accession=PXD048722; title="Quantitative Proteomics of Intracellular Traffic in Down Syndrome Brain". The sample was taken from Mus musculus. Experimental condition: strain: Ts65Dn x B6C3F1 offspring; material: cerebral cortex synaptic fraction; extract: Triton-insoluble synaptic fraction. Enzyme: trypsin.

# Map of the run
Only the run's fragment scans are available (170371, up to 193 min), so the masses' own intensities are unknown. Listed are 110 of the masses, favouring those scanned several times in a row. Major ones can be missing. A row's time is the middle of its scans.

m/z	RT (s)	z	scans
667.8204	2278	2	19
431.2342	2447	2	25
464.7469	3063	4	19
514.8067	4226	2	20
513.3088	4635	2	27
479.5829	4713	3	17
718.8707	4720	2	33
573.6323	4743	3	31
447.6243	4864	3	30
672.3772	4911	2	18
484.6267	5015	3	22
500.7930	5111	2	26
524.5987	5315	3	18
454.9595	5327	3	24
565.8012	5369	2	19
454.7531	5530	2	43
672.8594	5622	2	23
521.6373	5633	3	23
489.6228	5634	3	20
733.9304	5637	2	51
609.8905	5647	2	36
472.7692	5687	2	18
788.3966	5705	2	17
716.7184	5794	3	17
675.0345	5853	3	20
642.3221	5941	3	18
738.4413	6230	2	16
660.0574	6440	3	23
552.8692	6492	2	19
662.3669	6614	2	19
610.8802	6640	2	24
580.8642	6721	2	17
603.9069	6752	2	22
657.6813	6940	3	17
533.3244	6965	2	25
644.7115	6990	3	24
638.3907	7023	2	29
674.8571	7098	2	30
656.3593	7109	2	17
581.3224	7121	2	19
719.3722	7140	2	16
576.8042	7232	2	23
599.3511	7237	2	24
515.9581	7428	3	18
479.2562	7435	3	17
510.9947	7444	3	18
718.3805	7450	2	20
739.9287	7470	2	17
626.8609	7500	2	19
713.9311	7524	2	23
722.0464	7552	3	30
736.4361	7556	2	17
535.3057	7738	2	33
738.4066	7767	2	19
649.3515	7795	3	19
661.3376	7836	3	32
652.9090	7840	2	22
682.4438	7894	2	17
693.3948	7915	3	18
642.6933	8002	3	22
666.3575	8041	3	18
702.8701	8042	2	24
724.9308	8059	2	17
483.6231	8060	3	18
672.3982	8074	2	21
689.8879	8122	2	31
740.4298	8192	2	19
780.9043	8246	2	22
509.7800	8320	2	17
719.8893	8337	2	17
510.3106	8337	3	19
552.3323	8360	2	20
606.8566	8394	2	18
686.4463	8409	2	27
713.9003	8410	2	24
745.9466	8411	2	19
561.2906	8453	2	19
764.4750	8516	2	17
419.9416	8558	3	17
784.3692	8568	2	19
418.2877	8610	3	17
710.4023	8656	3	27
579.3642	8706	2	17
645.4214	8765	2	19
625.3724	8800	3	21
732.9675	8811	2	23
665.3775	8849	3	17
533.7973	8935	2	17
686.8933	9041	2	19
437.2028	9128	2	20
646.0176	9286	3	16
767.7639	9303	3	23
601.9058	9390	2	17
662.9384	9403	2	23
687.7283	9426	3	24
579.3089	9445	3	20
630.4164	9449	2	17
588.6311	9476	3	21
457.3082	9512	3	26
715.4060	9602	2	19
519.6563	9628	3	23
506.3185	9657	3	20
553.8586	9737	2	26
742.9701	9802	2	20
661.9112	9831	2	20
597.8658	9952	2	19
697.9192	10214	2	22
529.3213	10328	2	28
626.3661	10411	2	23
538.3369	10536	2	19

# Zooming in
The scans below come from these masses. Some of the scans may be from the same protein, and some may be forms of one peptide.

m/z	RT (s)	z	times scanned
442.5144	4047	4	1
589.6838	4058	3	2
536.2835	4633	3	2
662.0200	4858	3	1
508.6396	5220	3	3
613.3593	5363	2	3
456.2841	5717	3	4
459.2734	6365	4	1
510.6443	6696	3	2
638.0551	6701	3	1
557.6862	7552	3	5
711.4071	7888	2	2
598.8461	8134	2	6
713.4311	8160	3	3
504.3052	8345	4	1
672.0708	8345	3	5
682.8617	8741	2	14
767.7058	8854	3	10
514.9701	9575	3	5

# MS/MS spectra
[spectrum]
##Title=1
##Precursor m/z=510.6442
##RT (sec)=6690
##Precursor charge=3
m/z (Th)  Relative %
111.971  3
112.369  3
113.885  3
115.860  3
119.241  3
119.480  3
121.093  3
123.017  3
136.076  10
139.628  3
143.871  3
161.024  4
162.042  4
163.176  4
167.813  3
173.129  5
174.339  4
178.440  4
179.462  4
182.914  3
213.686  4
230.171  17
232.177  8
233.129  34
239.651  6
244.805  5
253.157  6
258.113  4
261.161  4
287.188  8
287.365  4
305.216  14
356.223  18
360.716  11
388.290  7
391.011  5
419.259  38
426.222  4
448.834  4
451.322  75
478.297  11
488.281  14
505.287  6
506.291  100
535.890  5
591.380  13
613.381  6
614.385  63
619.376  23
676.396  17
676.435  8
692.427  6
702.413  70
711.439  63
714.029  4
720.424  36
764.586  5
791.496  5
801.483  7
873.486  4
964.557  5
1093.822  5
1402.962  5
Peak identities: 451.322 = y1; 614.385 = y2; 711.439 = y3; 356.223 = y3++; 419.259 = b1; 506.291 = b2; 619.376 = b3; 720.424 = b4; 488.281 = b2-H2O; 702.413 = b4-H2O; 801.483 = b5-H2O; 478.297 = a2; 591.380 = a3; 692.427 = a4; 136.076 = imm Y; 305.216 = intact tag
Match: [TMTpro]-NSITVPYK[TMTpro]
Confidence: confident, 99%

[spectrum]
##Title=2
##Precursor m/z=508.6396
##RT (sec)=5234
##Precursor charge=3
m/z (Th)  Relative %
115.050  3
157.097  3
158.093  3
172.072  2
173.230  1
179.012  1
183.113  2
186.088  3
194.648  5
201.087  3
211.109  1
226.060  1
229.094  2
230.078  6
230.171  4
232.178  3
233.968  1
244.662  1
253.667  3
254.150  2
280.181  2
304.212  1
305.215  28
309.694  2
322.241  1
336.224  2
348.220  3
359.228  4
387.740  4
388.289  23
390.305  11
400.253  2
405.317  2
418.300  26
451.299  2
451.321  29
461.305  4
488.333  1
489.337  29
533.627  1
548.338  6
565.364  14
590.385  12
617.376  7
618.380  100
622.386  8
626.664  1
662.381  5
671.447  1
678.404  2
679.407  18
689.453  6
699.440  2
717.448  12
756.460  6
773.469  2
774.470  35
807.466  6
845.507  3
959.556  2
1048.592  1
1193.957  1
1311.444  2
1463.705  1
Peak identities: 451.321 = y1; 565.364 = y2; 622.386 = y3; 679.407 = y4; 807.466 = y6; 418.300 = b1; 489.337 = b2; 618.380 = b3; 717.448 = b4; 774.470 = b5; 845.507 = b6; 959.556 = b8; 548.338 = y2-NH3; 662.381 = y4-NH3; 699.440 = b4-H2O; 756.460 = b5-H2O; 390.305 = a1; 590.385 = a3; 689.453 = a4; 115.050 = int GG; 157.097 = int VG; 172.072 = int GN; 186.088 = int GAG; 201.087 = int AE; 229.094 = int GGN; 305.215 = intact tag
Match: [TMTpro]-IAEVGAGGNK[TMTpro]
Confidence: confident, 99%

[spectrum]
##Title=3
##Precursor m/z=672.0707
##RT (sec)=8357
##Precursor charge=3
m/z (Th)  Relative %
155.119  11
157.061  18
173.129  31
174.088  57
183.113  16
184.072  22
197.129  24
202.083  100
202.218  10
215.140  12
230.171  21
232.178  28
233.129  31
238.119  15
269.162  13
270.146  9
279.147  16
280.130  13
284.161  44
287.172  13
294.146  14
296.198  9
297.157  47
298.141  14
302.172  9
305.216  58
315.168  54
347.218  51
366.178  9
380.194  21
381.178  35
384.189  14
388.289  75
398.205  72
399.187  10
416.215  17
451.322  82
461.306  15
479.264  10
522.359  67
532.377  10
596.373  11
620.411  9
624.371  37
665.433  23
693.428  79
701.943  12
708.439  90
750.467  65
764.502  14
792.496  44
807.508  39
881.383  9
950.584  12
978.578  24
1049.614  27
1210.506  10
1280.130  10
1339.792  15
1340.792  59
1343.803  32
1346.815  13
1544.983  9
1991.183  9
Peak identities: 451.322 = y1; 522.359 = y2; 708.439 = y3; 807.508 = y4; 620.411 = y5++; 701.943 = y6++; 750.467 = y7++; 950.584 = y11++; 202.083 = b2; 315.168 = b3; 416.215 = b4; 693.428 = y6-NH3++; 184.072 = b2-H2O; 297.157 = b3-H2O; 298.141 = b3-NH3; 398.205 = b4-H2O; 399.187 = b4-NH3; 174.088 = a2; 287.172 = a3; 197.129 = int VP; 215.140 = int IT; 284.161 = int SIT-H2O; 302.172 = int SIT; 532.377 = int K[TMTpro]V; 596.373 = int YK[TMTpro]; 792.496 = int VPYK[TMTpro]; 978.578 = int PYK[TMTpro]VW; 1049.614 = int PYK[TMTpro]VWA; 305.216 = intact tag
Match: NSITVPYK[TMTpro]VWAK[TMTpro]
Confidence: confident, 99%

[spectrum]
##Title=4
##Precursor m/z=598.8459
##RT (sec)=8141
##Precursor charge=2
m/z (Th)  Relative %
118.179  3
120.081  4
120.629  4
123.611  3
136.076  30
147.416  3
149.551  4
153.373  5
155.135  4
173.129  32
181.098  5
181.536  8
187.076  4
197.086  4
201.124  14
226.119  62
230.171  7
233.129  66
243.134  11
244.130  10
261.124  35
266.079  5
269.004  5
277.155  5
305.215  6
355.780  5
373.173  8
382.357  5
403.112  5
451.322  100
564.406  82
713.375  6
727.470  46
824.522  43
Peak identities: -
Match: not identified

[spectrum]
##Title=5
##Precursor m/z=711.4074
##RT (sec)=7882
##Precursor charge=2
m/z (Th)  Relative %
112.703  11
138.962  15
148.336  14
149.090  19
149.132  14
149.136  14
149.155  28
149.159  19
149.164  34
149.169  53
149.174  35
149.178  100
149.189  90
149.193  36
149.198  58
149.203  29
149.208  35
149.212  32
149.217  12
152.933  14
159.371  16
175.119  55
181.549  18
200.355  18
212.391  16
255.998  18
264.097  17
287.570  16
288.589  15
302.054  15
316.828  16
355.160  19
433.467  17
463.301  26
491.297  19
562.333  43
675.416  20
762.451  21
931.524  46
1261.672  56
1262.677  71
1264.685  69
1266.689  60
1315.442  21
Peak identities: 175.119 = y1; 931.524 = y9; 491.297 = b1; 562.333 = b2; 675.416 = b3; 762.451 = b4; 463.301 = a1
Match: [TMTpro]-WALSPSSTLR
Confidence: confident, 99%

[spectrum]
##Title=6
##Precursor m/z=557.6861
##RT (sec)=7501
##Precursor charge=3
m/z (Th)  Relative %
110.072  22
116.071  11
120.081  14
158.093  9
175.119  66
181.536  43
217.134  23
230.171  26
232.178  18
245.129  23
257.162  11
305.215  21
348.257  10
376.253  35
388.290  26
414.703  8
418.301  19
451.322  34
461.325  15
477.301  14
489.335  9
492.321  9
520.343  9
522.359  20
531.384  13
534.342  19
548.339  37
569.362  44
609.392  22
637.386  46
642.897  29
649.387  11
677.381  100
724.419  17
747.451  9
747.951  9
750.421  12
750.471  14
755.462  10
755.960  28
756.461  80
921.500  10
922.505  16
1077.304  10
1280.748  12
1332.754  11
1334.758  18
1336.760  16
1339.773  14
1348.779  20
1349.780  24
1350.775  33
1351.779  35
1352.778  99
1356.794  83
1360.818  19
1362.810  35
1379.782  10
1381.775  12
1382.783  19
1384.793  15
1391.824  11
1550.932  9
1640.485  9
Peak identities: 175.119 = y1; 534.342 = y4; 750.421 = y6; 376.253 = b1; 489.335 = b2; 461.325 = b3++; 569.362 = b5++; 642.897 = b6++; 158.093 = y1-NH3; 257.162 = y2-NH3; 348.257 = a1; 120.081 = imm F; 305.215 = intact tag
Match: [TMTpro]-ALK[TMTpro]SEFLVR
Confidence: confident, 99%

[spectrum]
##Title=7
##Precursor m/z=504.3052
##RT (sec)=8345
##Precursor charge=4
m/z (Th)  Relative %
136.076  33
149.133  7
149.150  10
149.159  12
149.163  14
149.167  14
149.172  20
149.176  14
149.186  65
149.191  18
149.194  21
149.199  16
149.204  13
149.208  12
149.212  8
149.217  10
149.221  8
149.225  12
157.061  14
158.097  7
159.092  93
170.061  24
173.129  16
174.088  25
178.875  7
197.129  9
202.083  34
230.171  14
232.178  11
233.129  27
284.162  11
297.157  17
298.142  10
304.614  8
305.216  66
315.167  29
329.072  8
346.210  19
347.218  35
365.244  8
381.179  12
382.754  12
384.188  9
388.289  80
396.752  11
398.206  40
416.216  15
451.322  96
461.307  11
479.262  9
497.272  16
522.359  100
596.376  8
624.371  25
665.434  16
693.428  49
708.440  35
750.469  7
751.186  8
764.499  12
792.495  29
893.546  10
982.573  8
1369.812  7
The same neutral mass as scan 3, in a different charge state and at about the same time. Recurring here: scan 3's b2, b3, b4, y1, y2, y3 and y7++.
Peak identities: 451.322 = y1; 522.359 = y2; 708.440 = y3; 750.469 = y7++; 202.083 = b2; 315.167 = b3; 416.216 = b4; 346.210 = y3-NH3++; 693.428 = y6-NH3++; 297.157 = b3-H2O; 298.142 = b3-NH3; 398.206 = b4-H2O; 497.272 = b5-H2O; 174.088 = a2; 197.129 = int VP; 596.376 = int YK[TMTpro]; 792.495 = int VPYK[TMTpro]; 136.076 = imm Y; 159.092 = imm W; 305.216 = intact tag
Match: NSITVPYK[TMTpro]VWAK[TMTpro]
Confidence: confident, 99%

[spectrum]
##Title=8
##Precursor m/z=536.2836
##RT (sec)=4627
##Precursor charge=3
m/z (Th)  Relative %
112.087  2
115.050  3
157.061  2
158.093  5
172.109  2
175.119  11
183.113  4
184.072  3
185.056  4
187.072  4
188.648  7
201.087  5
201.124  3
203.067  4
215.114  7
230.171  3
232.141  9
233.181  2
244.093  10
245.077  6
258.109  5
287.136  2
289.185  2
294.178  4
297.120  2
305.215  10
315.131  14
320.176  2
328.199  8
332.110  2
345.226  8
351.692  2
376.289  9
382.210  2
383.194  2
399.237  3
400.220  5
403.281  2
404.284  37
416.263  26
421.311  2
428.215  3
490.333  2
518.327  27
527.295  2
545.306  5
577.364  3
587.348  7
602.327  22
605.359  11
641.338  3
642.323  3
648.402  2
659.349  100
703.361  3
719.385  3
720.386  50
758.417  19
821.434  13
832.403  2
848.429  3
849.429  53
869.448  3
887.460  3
Peak identities: 175.119 = y1; 232.141 = y2; 345.226 = y3; 416.263 = y4; 545.306 = y5; 602.327 = y6; 659.349 = y7; 758.417 = y8; 887.460 = y9; 404.284 = b1; 518.327 = b2; 605.359 = b3; 720.386 = b4; 849.429 = b5; 158.093 = y1-NH3; 215.114 = y2-NH3; 328.199 = y3-NH3; 399.237 = y4-NH3; 527.295 = y5-H2O; 641.338 = y7-H2O; 642.323 = y7-NH3; 869.448 = y9-H2O; 587.348 = b3-H2O; 703.361 = b4-NH3; 832.403 = b5-NH3; 376.289 = a1; 490.333 = a2; 577.364 = a3; 821.434 = a5; 115.050 = int GG; 185.056 = int SD-H2O; 187.072 = int GE; 201.087 = int EA; 203.067 = int SD; 244.093 = int GGE; 245.077 = int DE; 258.109 = int GEA; 315.131 = int GGEA; 332.110 = int SDE; 112.087 = imm R-NH3; 305.215 = intact tag
Match: [TMTpro]-VNSDEVGGEALGR
Confidence: confident, 99%

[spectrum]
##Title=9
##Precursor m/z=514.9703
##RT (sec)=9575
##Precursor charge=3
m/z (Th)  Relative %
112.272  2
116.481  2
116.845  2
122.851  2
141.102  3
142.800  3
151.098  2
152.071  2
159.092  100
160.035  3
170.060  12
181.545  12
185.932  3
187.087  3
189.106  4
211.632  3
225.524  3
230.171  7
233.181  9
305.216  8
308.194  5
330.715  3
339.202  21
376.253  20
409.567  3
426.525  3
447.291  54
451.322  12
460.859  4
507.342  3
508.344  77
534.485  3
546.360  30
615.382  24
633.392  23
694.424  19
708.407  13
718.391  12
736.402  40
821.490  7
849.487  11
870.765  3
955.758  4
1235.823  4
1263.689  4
Peak identities: 451.322 = y1; 508.344 = y2; 694.424 = y3; 376.253 = b1; 447.291 = b2; 546.360 = b3; 633.392 = b4; 736.402 = b5; 849.487 = b6; 339.202 = y3-NH3++; 615.382 = b4-H2O; 718.391 = b5-H2O; 708.407 = a5; 821.490 = a6; 159.092 = imm W; 305.216 = intact tag
Match: [TMTpro]-AAVSCLWGK[TMTpro]
Confidence: confident, 99%

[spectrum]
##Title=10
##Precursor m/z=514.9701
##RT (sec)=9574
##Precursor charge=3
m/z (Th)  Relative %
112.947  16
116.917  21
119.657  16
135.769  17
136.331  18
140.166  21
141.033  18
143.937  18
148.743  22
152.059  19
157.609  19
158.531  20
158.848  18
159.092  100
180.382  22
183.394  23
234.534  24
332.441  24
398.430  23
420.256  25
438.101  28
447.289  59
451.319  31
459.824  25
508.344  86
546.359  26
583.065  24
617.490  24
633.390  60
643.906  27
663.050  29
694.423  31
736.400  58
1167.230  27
The same precursor as scan 9 and at about the same time. Shared peaks include scan 9's b2, b3, b4, b5, y1, y2 and y3.
Peak identities: 451.319 = y1; 508.344 = y2; 694.423 = y3; 447.289 = b2; 546.359 = b3; 633.390 = b4; 736.400 = b5; 159.092 = imm W
Match: [TMTpro]-AAVSCLWGK[TMTpro]
Confidence: confident, 99%

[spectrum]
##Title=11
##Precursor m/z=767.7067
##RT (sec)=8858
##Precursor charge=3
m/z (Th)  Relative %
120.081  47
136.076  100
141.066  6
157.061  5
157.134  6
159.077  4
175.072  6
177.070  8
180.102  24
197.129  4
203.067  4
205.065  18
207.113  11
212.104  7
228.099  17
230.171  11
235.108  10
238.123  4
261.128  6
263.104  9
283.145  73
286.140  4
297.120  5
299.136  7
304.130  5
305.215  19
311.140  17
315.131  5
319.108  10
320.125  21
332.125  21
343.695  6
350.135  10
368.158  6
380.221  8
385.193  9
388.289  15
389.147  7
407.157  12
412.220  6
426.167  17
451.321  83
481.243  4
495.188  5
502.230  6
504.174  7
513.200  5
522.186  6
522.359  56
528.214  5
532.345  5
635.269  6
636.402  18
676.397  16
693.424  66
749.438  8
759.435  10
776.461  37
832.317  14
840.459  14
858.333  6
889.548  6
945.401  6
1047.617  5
Peak identities: 451.321 = y1; 522.359 = y2; 636.402 = y3; 693.424 = y4; 840.459 = y5; 311.140 = b2; 426.167 = b3; 513.200 = b4; 832.317 = b7; 945.401 = b8; 676.397 = y4-NH3; 776.461 = y5-CH4SO; 412.220 = y5-NH3++; 889.548 = y6-CH4SO; 1047.617 = y8-CH4SO; 495.188 = b4-H2O; 283.145 = a2; 141.066 = int SA-H2O; 157.061 = int SS-H2O; 159.077 = int SA; 175.072 = int SS; 177.070 = int M[Oxidation]G-CO; 203.067 = int DS; 205.065 = int M[Oxidation]G; 207.113 = int SF-CO; 235.108 = int SF; 261.128 = int IM[Oxidation]; 263.104 = int FD; 286.140 = int GDL; 319.108 = int M[Oxidation]GN; 320.125 = int FGD; 332.125 = int FDS-H2O; 350.135 = int FDS; 407.157 = int DSFG; 120.081 = imm F; 136.076 = imm Y; 305.215 = intact tag
Match: YFDSFGDLSSASAIM[Oxidation]GNAK[TMTpro]
Confidence: confident, 99%

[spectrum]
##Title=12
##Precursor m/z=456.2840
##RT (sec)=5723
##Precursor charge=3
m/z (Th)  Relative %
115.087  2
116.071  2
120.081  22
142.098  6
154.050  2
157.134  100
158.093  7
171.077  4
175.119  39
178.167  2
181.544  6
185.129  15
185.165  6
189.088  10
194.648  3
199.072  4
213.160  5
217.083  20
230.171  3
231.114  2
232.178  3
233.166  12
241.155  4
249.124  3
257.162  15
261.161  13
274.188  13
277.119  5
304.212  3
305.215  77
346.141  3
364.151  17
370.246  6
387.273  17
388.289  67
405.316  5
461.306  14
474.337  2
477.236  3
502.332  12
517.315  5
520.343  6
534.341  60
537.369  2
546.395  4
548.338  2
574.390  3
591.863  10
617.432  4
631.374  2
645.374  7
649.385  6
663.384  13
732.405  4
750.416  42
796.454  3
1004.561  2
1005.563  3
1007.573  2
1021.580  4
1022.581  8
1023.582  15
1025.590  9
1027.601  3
Relative to scan 6, the neutral mass is about 304.21 Da lighter. Recurring here: that scan's y1, y4 and y6. Moved by the same mass: scan 6's b2 to 185.129.
Peak identities: 175.119 = y1; 274.188 = y2; 387.273 = y3; 534.341 = y4; 663.384 = y5; 750.416 = y6; 591.863 = y7++; 185.129 = b2; 617.432 = b3; 158.093 = y1-NH3; 257.162 = y2-NH3; 370.246 = y3-NH3; 517.315 = y4-NH3; 645.374 = y5-H2O; 732.405 = y6-H2O; 157.134 = a2; 185.165 = int LV-CO; 189.088 = int SE-CO; 199.072 = int SE-H2O; 213.160 = int LV; 217.083 = int SE; 233.166 = int FL-CO; 249.124 = int EF-CO; 261.161 = int FL; 277.119 = int EF; 346.141 = int SEF-H2O; 364.151 = int SEF; 477.236 = int SEFL; 502.332 = int K[TMTpro]S-H2O; 520.343 = int K[TMTpro]S; 546.395 = int LK[TMTpro]; 631.374 = int K[TMTpro]SE-H2O; 649.385 = int K[TMTpro]SE; 796.454 = int K[TMTpro]SEF; 120.081 = imm F; 305.215 = intact tag
Match: ALK[TMTpro]SEFLVR
Confidence: confident, 99%

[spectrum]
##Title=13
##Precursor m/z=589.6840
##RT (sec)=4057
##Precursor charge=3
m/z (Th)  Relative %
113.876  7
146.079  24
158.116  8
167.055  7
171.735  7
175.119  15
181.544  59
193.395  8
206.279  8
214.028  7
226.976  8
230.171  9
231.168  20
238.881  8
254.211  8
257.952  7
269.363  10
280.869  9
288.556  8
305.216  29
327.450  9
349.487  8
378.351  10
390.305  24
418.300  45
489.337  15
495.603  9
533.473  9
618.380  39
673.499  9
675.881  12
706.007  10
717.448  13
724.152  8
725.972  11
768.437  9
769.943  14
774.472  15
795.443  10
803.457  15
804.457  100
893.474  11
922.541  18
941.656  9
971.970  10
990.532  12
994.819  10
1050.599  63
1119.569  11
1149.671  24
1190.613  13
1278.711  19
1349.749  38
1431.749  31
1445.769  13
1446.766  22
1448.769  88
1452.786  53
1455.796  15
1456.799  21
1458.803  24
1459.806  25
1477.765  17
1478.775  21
Against scan 2, this peptide measures about 243.13 Da heavier. Recurring here: that scan's b1, b2, b3, b4 and b5. Shifted by that mass: that scan's y4 to 922.541 (y6 here), y6 to 1050.599 (y8 here).
Peak identities: 175.119 = y1; 922.541 = y6; 1050.599 = y8; 1149.671 = y9; 1278.711 = y10; 1349.749 = y11; 418.300 = b1; 489.337 = b2; 618.380 = b3; 717.448 = b4; 774.472 = b5; 390.305 = a1; 305.216 = intact tag
Match: [TMTpro]-IAEVGAGGNK[TMTpro]SR
Confidence: confident, 99%

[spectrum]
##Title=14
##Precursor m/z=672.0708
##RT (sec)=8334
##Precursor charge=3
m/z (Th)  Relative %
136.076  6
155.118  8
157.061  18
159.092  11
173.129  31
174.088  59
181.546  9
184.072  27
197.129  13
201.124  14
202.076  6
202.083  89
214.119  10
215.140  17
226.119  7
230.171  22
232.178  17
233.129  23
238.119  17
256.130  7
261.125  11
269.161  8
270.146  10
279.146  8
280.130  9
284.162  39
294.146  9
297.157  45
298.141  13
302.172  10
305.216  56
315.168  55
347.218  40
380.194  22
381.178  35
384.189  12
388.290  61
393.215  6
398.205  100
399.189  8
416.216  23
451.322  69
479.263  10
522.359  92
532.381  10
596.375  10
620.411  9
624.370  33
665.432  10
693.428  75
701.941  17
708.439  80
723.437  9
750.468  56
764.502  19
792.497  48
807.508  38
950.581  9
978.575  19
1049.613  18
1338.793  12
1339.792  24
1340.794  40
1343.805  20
Same precursor as scan 3 and at about the same time. The peaks in common include scan 3's y1, y2, y3, y4, y5++, y6++, y7++ and y11++.
Peak identities: 451.322 = y1; 522.359 = y2; 708.439 = y3; 807.508 = y4; 620.411 = y5++; 701.941 = y6++; 750.468 = y7++; 950.581 = y11++; 202.083 = b2; 315.168 = b3; 416.216 = b4; 693.428 = y6-NH3++; 184.072 = b2-H2O; 297.157 = b3-H2O; 298.141 = b3-NH3; 398.205 = b4-H2O; 399.189 = b4-NH3; 174.088 = a2; 173.129 = int SI-CO; 197.129 = int VP; 201.124 = int SI; 215.140 = int IT; 233.129 = int PY-CO; 261.125 = int PY; 284.162 = int SIT-H2O; 302.172 = int SIT; 532.381 = int K[TMTpro]V; 596.375 = int YK[TMTpro]; 792.497 = int VPYK[TMTpro]; 978.575 = int PYK[TMTpro]VW; 1049.613 = int PYK[TMTpro]VWA; 136.076 = imm Y; 159.092 = imm W; 305.216 = intact tag
Match: NSITVPYK[TMTpro]VWAK[TMTpro]
Confidence: confident, 99%

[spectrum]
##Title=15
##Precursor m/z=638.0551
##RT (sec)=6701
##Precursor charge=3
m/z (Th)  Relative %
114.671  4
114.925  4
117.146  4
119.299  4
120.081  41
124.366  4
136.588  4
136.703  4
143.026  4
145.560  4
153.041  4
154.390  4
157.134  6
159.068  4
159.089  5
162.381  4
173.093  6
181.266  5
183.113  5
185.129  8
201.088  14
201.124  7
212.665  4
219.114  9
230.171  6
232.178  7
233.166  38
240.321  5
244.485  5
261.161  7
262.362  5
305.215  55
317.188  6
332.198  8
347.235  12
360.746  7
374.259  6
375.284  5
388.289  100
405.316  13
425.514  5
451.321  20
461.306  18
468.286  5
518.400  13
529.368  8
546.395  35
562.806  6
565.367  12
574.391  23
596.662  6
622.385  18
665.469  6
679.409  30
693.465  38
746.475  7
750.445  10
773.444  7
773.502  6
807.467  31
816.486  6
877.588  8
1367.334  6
Against scan 2, this peptide measures about 388.25 Da heavier. Shared peaks include scan 2's y1, y2, y3, y4 and y6. Moved by the same mass: scan 2's b2 to 877.588 (b5 here).
Peak identities: 451.321 = y1; 565.367 = y2; 622.385 = y3; 679.409 = y4; 750.445 = y5; 807.467 = y6; 261.161 = b2; 693.465 = b3; 347.235 = b3++; 877.588 = b5; 233.166 = a2; 665.469 = a3; 746.475 = int K[TMTpro]IAE; 120.081 = imm F; 305.215 = intact tag
Match: FLK[TMTpro]IAEVGAGGNK[TMTpro]
Confidence: confident, 99%

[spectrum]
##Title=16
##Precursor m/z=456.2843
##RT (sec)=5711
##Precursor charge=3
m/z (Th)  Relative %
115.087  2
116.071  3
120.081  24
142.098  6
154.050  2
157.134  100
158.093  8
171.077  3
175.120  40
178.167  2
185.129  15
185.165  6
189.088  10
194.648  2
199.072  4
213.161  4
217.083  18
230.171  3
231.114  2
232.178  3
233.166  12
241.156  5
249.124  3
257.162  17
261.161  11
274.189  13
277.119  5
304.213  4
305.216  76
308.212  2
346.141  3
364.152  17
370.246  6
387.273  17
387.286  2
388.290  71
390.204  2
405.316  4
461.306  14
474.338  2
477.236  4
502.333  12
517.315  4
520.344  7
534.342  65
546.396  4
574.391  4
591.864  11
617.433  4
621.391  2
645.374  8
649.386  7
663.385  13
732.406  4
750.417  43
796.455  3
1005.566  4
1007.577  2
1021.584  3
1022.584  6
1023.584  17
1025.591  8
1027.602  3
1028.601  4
The same precursor as scan 12 and at about the same time. Recurring here: scan 12's b3, y1, y2, y3, y4, y5, y6 and y7++.
Peak identities: 175.120 = y1; 274.189 = y2; 387.273 = y3; 534.342 = y4; 663.385 = y5; 750.417 = y6; 591.864 = y7++; 185.129 = b2; 617.433 = b3; 158.093 = y1-NH3; 257.162 = y2-NH3; 370.246 = y3-NH3; 517.315 = y4-NH3; 645.374 = y5-H2O; 732.406 = y6-H2O; 157.134 = a2; 185.165 = int LV-CO; 189.088 = int SE-CO; 199.072 = int SE-H2O; 213.161 = int LV; 217.083 = int SE; 233.166 = int FL-CO; 249.124 = int EF-CO; 261.161 = int FL; 277.119 = int EF; 346.141 = int SEF-H2O; 364.152 = int SEF; 390.204 = int EFL; 477.236 = int SEFL; 502.333 = int K[TMTpro]S-H2O; 520.344 = int K[TMTpro]S; 546.396 = int LK[TMTpro]; 649.386 = int K[TMTpro]SE; 796.455 = int K[TMTpro]SEF; 120.081 = imm F; 305.216 = intact tag
Match: ALK[TMTpro]SEFLVR
Confidence: confident, 99%

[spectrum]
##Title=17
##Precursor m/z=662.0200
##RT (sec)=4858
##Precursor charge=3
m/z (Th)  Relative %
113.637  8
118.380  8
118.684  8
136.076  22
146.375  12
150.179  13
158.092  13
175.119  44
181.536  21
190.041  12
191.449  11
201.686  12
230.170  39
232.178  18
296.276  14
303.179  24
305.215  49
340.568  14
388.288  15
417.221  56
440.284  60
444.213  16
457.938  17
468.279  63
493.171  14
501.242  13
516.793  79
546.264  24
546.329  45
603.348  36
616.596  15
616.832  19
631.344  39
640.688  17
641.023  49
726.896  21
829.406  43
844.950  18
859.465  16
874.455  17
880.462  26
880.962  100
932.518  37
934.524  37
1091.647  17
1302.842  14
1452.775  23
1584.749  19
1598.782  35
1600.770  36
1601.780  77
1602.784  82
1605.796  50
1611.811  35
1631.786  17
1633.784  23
Peak identities: 175.119 = y1; 303.179 = y2; 417.221 = y3; 546.264 = y4; 1091.647 = y6; 546.329 = y6++; 468.279 = b1; 631.344 = b2; 158.092 = y1-NH3; 1452.775 = y9-CH4SO; 829.406 = b4-CH4SO; 440.284 = a1; 603.348 = a2; 640.688 = precursor-CH4SO+++; 136.076 = imm Y; 305.215 = intact tag
Match: [TMTpro]-YYM[Oxidation]DLK[TMTpro]ENQR
Confidence: confident, 99%

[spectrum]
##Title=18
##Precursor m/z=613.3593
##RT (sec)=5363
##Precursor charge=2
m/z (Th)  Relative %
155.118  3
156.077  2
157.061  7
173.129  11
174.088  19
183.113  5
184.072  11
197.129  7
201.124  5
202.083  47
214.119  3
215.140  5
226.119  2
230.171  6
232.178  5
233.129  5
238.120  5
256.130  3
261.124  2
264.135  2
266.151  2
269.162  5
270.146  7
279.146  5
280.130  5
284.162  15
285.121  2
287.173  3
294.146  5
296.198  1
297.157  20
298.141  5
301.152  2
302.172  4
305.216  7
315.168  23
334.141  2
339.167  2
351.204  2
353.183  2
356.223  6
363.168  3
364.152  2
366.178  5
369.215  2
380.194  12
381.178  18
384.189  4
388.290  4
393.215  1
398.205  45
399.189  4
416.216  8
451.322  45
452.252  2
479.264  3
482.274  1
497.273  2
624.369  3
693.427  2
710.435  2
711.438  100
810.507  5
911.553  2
Against scan 1, this peptide measures about 304.21 Da lighter. Recurring here: that scan's y1 and y3. Moved by the same mass: scan 1's b2 to 202.083, b3 to 315.168, b4 to 416.216.
Peak identities: 451.322 = y1; 711.438 = y3; 810.507 = y4; 911.553 = y5; 202.083 = b2; 315.168 = b3; 416.216 = b4; 693.427 = y3-H2O; 184.072 = b2-H2O; 297.157 = b3-H2O; 298.141 = b3-NH3; 398.205 = b4-H2O; 399.189 = b4-NH3; 497.273 = b5-H2O; 174.088 = a2; 287.173 = a3; 173.129 = int SI-CO; 183.113 = int SI-H2O; 197.129 = int VP; 201.124 = int SI; 215.140 = int IT; 233.129 = int PY-CO; 261.124 = int PY; 284.162 = int SIT-H2O; 302.172 = int SIT; 305.216 = intact tag
Match: NSITVPYK[TMTpro]
Confidence: confident, 98%

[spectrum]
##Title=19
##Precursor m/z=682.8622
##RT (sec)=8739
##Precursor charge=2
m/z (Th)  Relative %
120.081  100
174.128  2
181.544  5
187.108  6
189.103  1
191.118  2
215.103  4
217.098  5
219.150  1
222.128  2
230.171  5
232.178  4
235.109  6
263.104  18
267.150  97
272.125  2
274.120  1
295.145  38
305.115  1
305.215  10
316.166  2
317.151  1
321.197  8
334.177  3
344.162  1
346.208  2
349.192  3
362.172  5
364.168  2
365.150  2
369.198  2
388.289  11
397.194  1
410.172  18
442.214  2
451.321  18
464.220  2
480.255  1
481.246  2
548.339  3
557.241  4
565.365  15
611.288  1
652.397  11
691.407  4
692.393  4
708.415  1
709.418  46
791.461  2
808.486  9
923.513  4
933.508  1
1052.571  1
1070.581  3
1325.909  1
Peak identities: 451.321 = y1; 565.365 = y2; 652.397 = y3; 709.418 = y4; 808.486 = y5; 923.513 = y6; 1070.581 = y7; 295.145 = b2; 442.214 = b3; 557.241 = b4; 548.339 = y2-NH3; 691.407 = y4-H2O; 692.393 = y4-NH3; 346.208 = y4-H2O++; 791.461 = y5-NH3; 1052.571 = y7-H2O; 267.150 = a2; 187.108 = int DV-CO; 215.103 = int DV; 235.109 = int FD-CO; 263.104 = int FD; 272.125 = int DVG; 362.172 = int FDV; 410.172 = int FFD; 120.081 = imm F; 305.215 = intact tag
Match: FFFDVGSNK[TMTpro]
Confidence: confident, 99%

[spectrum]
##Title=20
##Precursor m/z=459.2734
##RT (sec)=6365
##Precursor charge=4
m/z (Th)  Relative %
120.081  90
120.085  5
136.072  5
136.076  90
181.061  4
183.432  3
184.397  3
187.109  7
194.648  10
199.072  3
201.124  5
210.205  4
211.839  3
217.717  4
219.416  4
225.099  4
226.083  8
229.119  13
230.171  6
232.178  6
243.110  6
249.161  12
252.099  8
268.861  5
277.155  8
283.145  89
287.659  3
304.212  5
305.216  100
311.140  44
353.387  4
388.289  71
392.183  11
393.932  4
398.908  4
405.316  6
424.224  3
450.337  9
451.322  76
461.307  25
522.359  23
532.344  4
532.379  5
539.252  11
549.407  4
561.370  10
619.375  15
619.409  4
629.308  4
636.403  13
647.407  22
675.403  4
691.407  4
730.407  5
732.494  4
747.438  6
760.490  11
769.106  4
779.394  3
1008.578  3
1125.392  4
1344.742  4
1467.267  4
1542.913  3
Peak identities: 451.322 = y1; 522.359 = y2; 636.403 = y3; 311.140 = b2; 424.224 = b3; 539.252 = b4; 619.375 = y3-NH3; 747.438 = y4-NH3; 283.145 = a2; 201.124 = int LD-CO; 229.119 = int LD; 243.110 = int QN; 249.161 = int YL-CO; 277.155 = int YL; 392.183 = int YLD; 532.379 = int VK[TMTpro]; 561.370 = int K[TMTpro]Q; 647.407 = int DVK[TMTpro]; 760.490 = int LDVK[TMTpro]; 120.081 = imm F; 136.076 = imm Y; 305.216 = intact tag
Match: FYLDVK[TMTpro]QNAK[TMTpro]
Confidence: confident, 99%

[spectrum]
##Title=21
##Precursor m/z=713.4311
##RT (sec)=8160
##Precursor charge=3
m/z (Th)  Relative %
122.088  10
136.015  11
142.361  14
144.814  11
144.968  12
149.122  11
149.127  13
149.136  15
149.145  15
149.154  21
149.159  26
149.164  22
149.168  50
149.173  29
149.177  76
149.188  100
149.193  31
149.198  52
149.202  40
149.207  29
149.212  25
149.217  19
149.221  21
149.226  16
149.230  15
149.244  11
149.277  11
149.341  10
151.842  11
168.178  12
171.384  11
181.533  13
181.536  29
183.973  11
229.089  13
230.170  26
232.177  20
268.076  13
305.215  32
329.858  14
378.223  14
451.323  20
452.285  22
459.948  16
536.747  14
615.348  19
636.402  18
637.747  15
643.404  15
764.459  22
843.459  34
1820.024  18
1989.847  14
Relative to scan 20, this peptide measures about 304.21 Da heavier. Shared peaks include scan 20's y1 and y3. Moved by the same mass: scan 20's b2 to 615.348, b4 to 843.459.
Peak identities: 451.323 = y1; 636.402 = y3; 764.459 = y4; 452.285 = b1; 615.348 = b2; 843.459 = b4; 305.215 = intact tag
Match: [TMTpro]-FYLDVK[TMTpro]QNAK[TMTpro]
Confidence: fairly confident, 90%

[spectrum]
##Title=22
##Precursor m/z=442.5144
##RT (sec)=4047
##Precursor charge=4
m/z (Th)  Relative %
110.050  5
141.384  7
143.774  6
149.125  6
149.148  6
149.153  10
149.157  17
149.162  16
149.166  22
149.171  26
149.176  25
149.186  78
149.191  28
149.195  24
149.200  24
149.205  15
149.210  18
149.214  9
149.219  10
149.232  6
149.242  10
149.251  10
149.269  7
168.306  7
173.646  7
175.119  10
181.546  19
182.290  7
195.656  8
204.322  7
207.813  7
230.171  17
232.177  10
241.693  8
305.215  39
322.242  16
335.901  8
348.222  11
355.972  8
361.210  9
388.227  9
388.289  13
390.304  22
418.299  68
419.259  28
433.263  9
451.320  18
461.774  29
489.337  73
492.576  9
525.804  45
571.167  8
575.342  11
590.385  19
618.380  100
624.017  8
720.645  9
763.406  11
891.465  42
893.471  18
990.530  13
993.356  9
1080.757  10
The same neutral mass as scan 13, in a different charge state and at about the same time. Shared peaks include scan 13's b1, b2, b3 and y1.
Peak identities: 175.119 = y1; 433.263 = y5++; 461.774 = y6++; 525.804 = y8++; 575.342 = y9++; 418.299 = b1; 489.337 = b2; 618.380 = b3; 390.304 = a1; 590.385 = a3; 305.215 = intact tag
Match: [TMTpro]-IAEVGAGGNK[TMTpro]SR
Confidence: confident, 99%

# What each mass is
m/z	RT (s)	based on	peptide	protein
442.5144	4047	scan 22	[TMTpro]-IAEVGAGGNK[TMTpro]SR	Pura
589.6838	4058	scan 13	[TMTpro]-IAEVGAGGNK[TMTpro]SR	Pura
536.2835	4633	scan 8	[TMTpro]-VNSDEVGGEALGR	Hbb-b1 (or a close relative)
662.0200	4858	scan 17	[TMTpro]-YYM[Oxidation]DLK[TMTpro]ENQR	Pura
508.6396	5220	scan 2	[TMTpro]-IAEVGAGGNK[TMTpro]	Pura
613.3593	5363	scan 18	NSITVPYK[TMTpro]	Pura
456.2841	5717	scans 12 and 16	ALK[TMTpro]SEFLVR	Pura (or a close relative)
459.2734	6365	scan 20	FYLDVK[TMTpro]QNAK[TMTpro]	Pura (or a close relative)
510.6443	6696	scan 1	[TMTpro]-NSITVPYK[TMTpro]	Pura
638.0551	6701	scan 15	FLK[TMTpro]IAEVGAGGNK[TMTpro]	Pura
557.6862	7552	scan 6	[TMTpro]-ALK[TMTpro]SEFLVR	Pura (or a close relative)
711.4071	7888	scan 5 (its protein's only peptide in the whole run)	[TMTpro]-WALSPSSTLR	Padi2 (rests on one peptide)
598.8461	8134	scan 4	unknown	-
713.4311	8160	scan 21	[TMTpro]-FYLDVK[TMTpro]QNAK[TMTpro]	Pura (or a close relative)
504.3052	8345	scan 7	NSITVPYK[TMTpro]VWAK[TMTpro]	Pura
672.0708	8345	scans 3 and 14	NSITVPYK[TMTpro]VWAK[TMTpro]	Pura
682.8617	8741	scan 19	FFFDVGSNK[TMTpro]	Pura
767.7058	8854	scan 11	YFDSFGDLSSASAIM[Oxidation]GNAK[TMTpro]	Hbb-b1 (or a close relative)
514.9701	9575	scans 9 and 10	[TMTpro]-AAVSCLWGK[TMTpro]	Hbb-b1 (or a close relative)

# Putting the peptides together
- Scans 1, 2, 3, 6, 7, 12, 13, 14, 15, 16, 17, 18, 19, 20, 21 and 22: 9 peptides of Transcriptional activator protein Pur-alpha (Pura, P42669). These scans cover residues 72-81, 84-98, 141-149, 154-163, 230-238 and 254-265 of its 321 residues. 2 of the peptides could also come from a close relative.
- Scans 8, 9, 10 and 11: 3 peptides of Hemoglobin subunit beta-1 (Hbb-b1, P02088). These scans cover residues 10-31 and 42-60 of its 147 residues.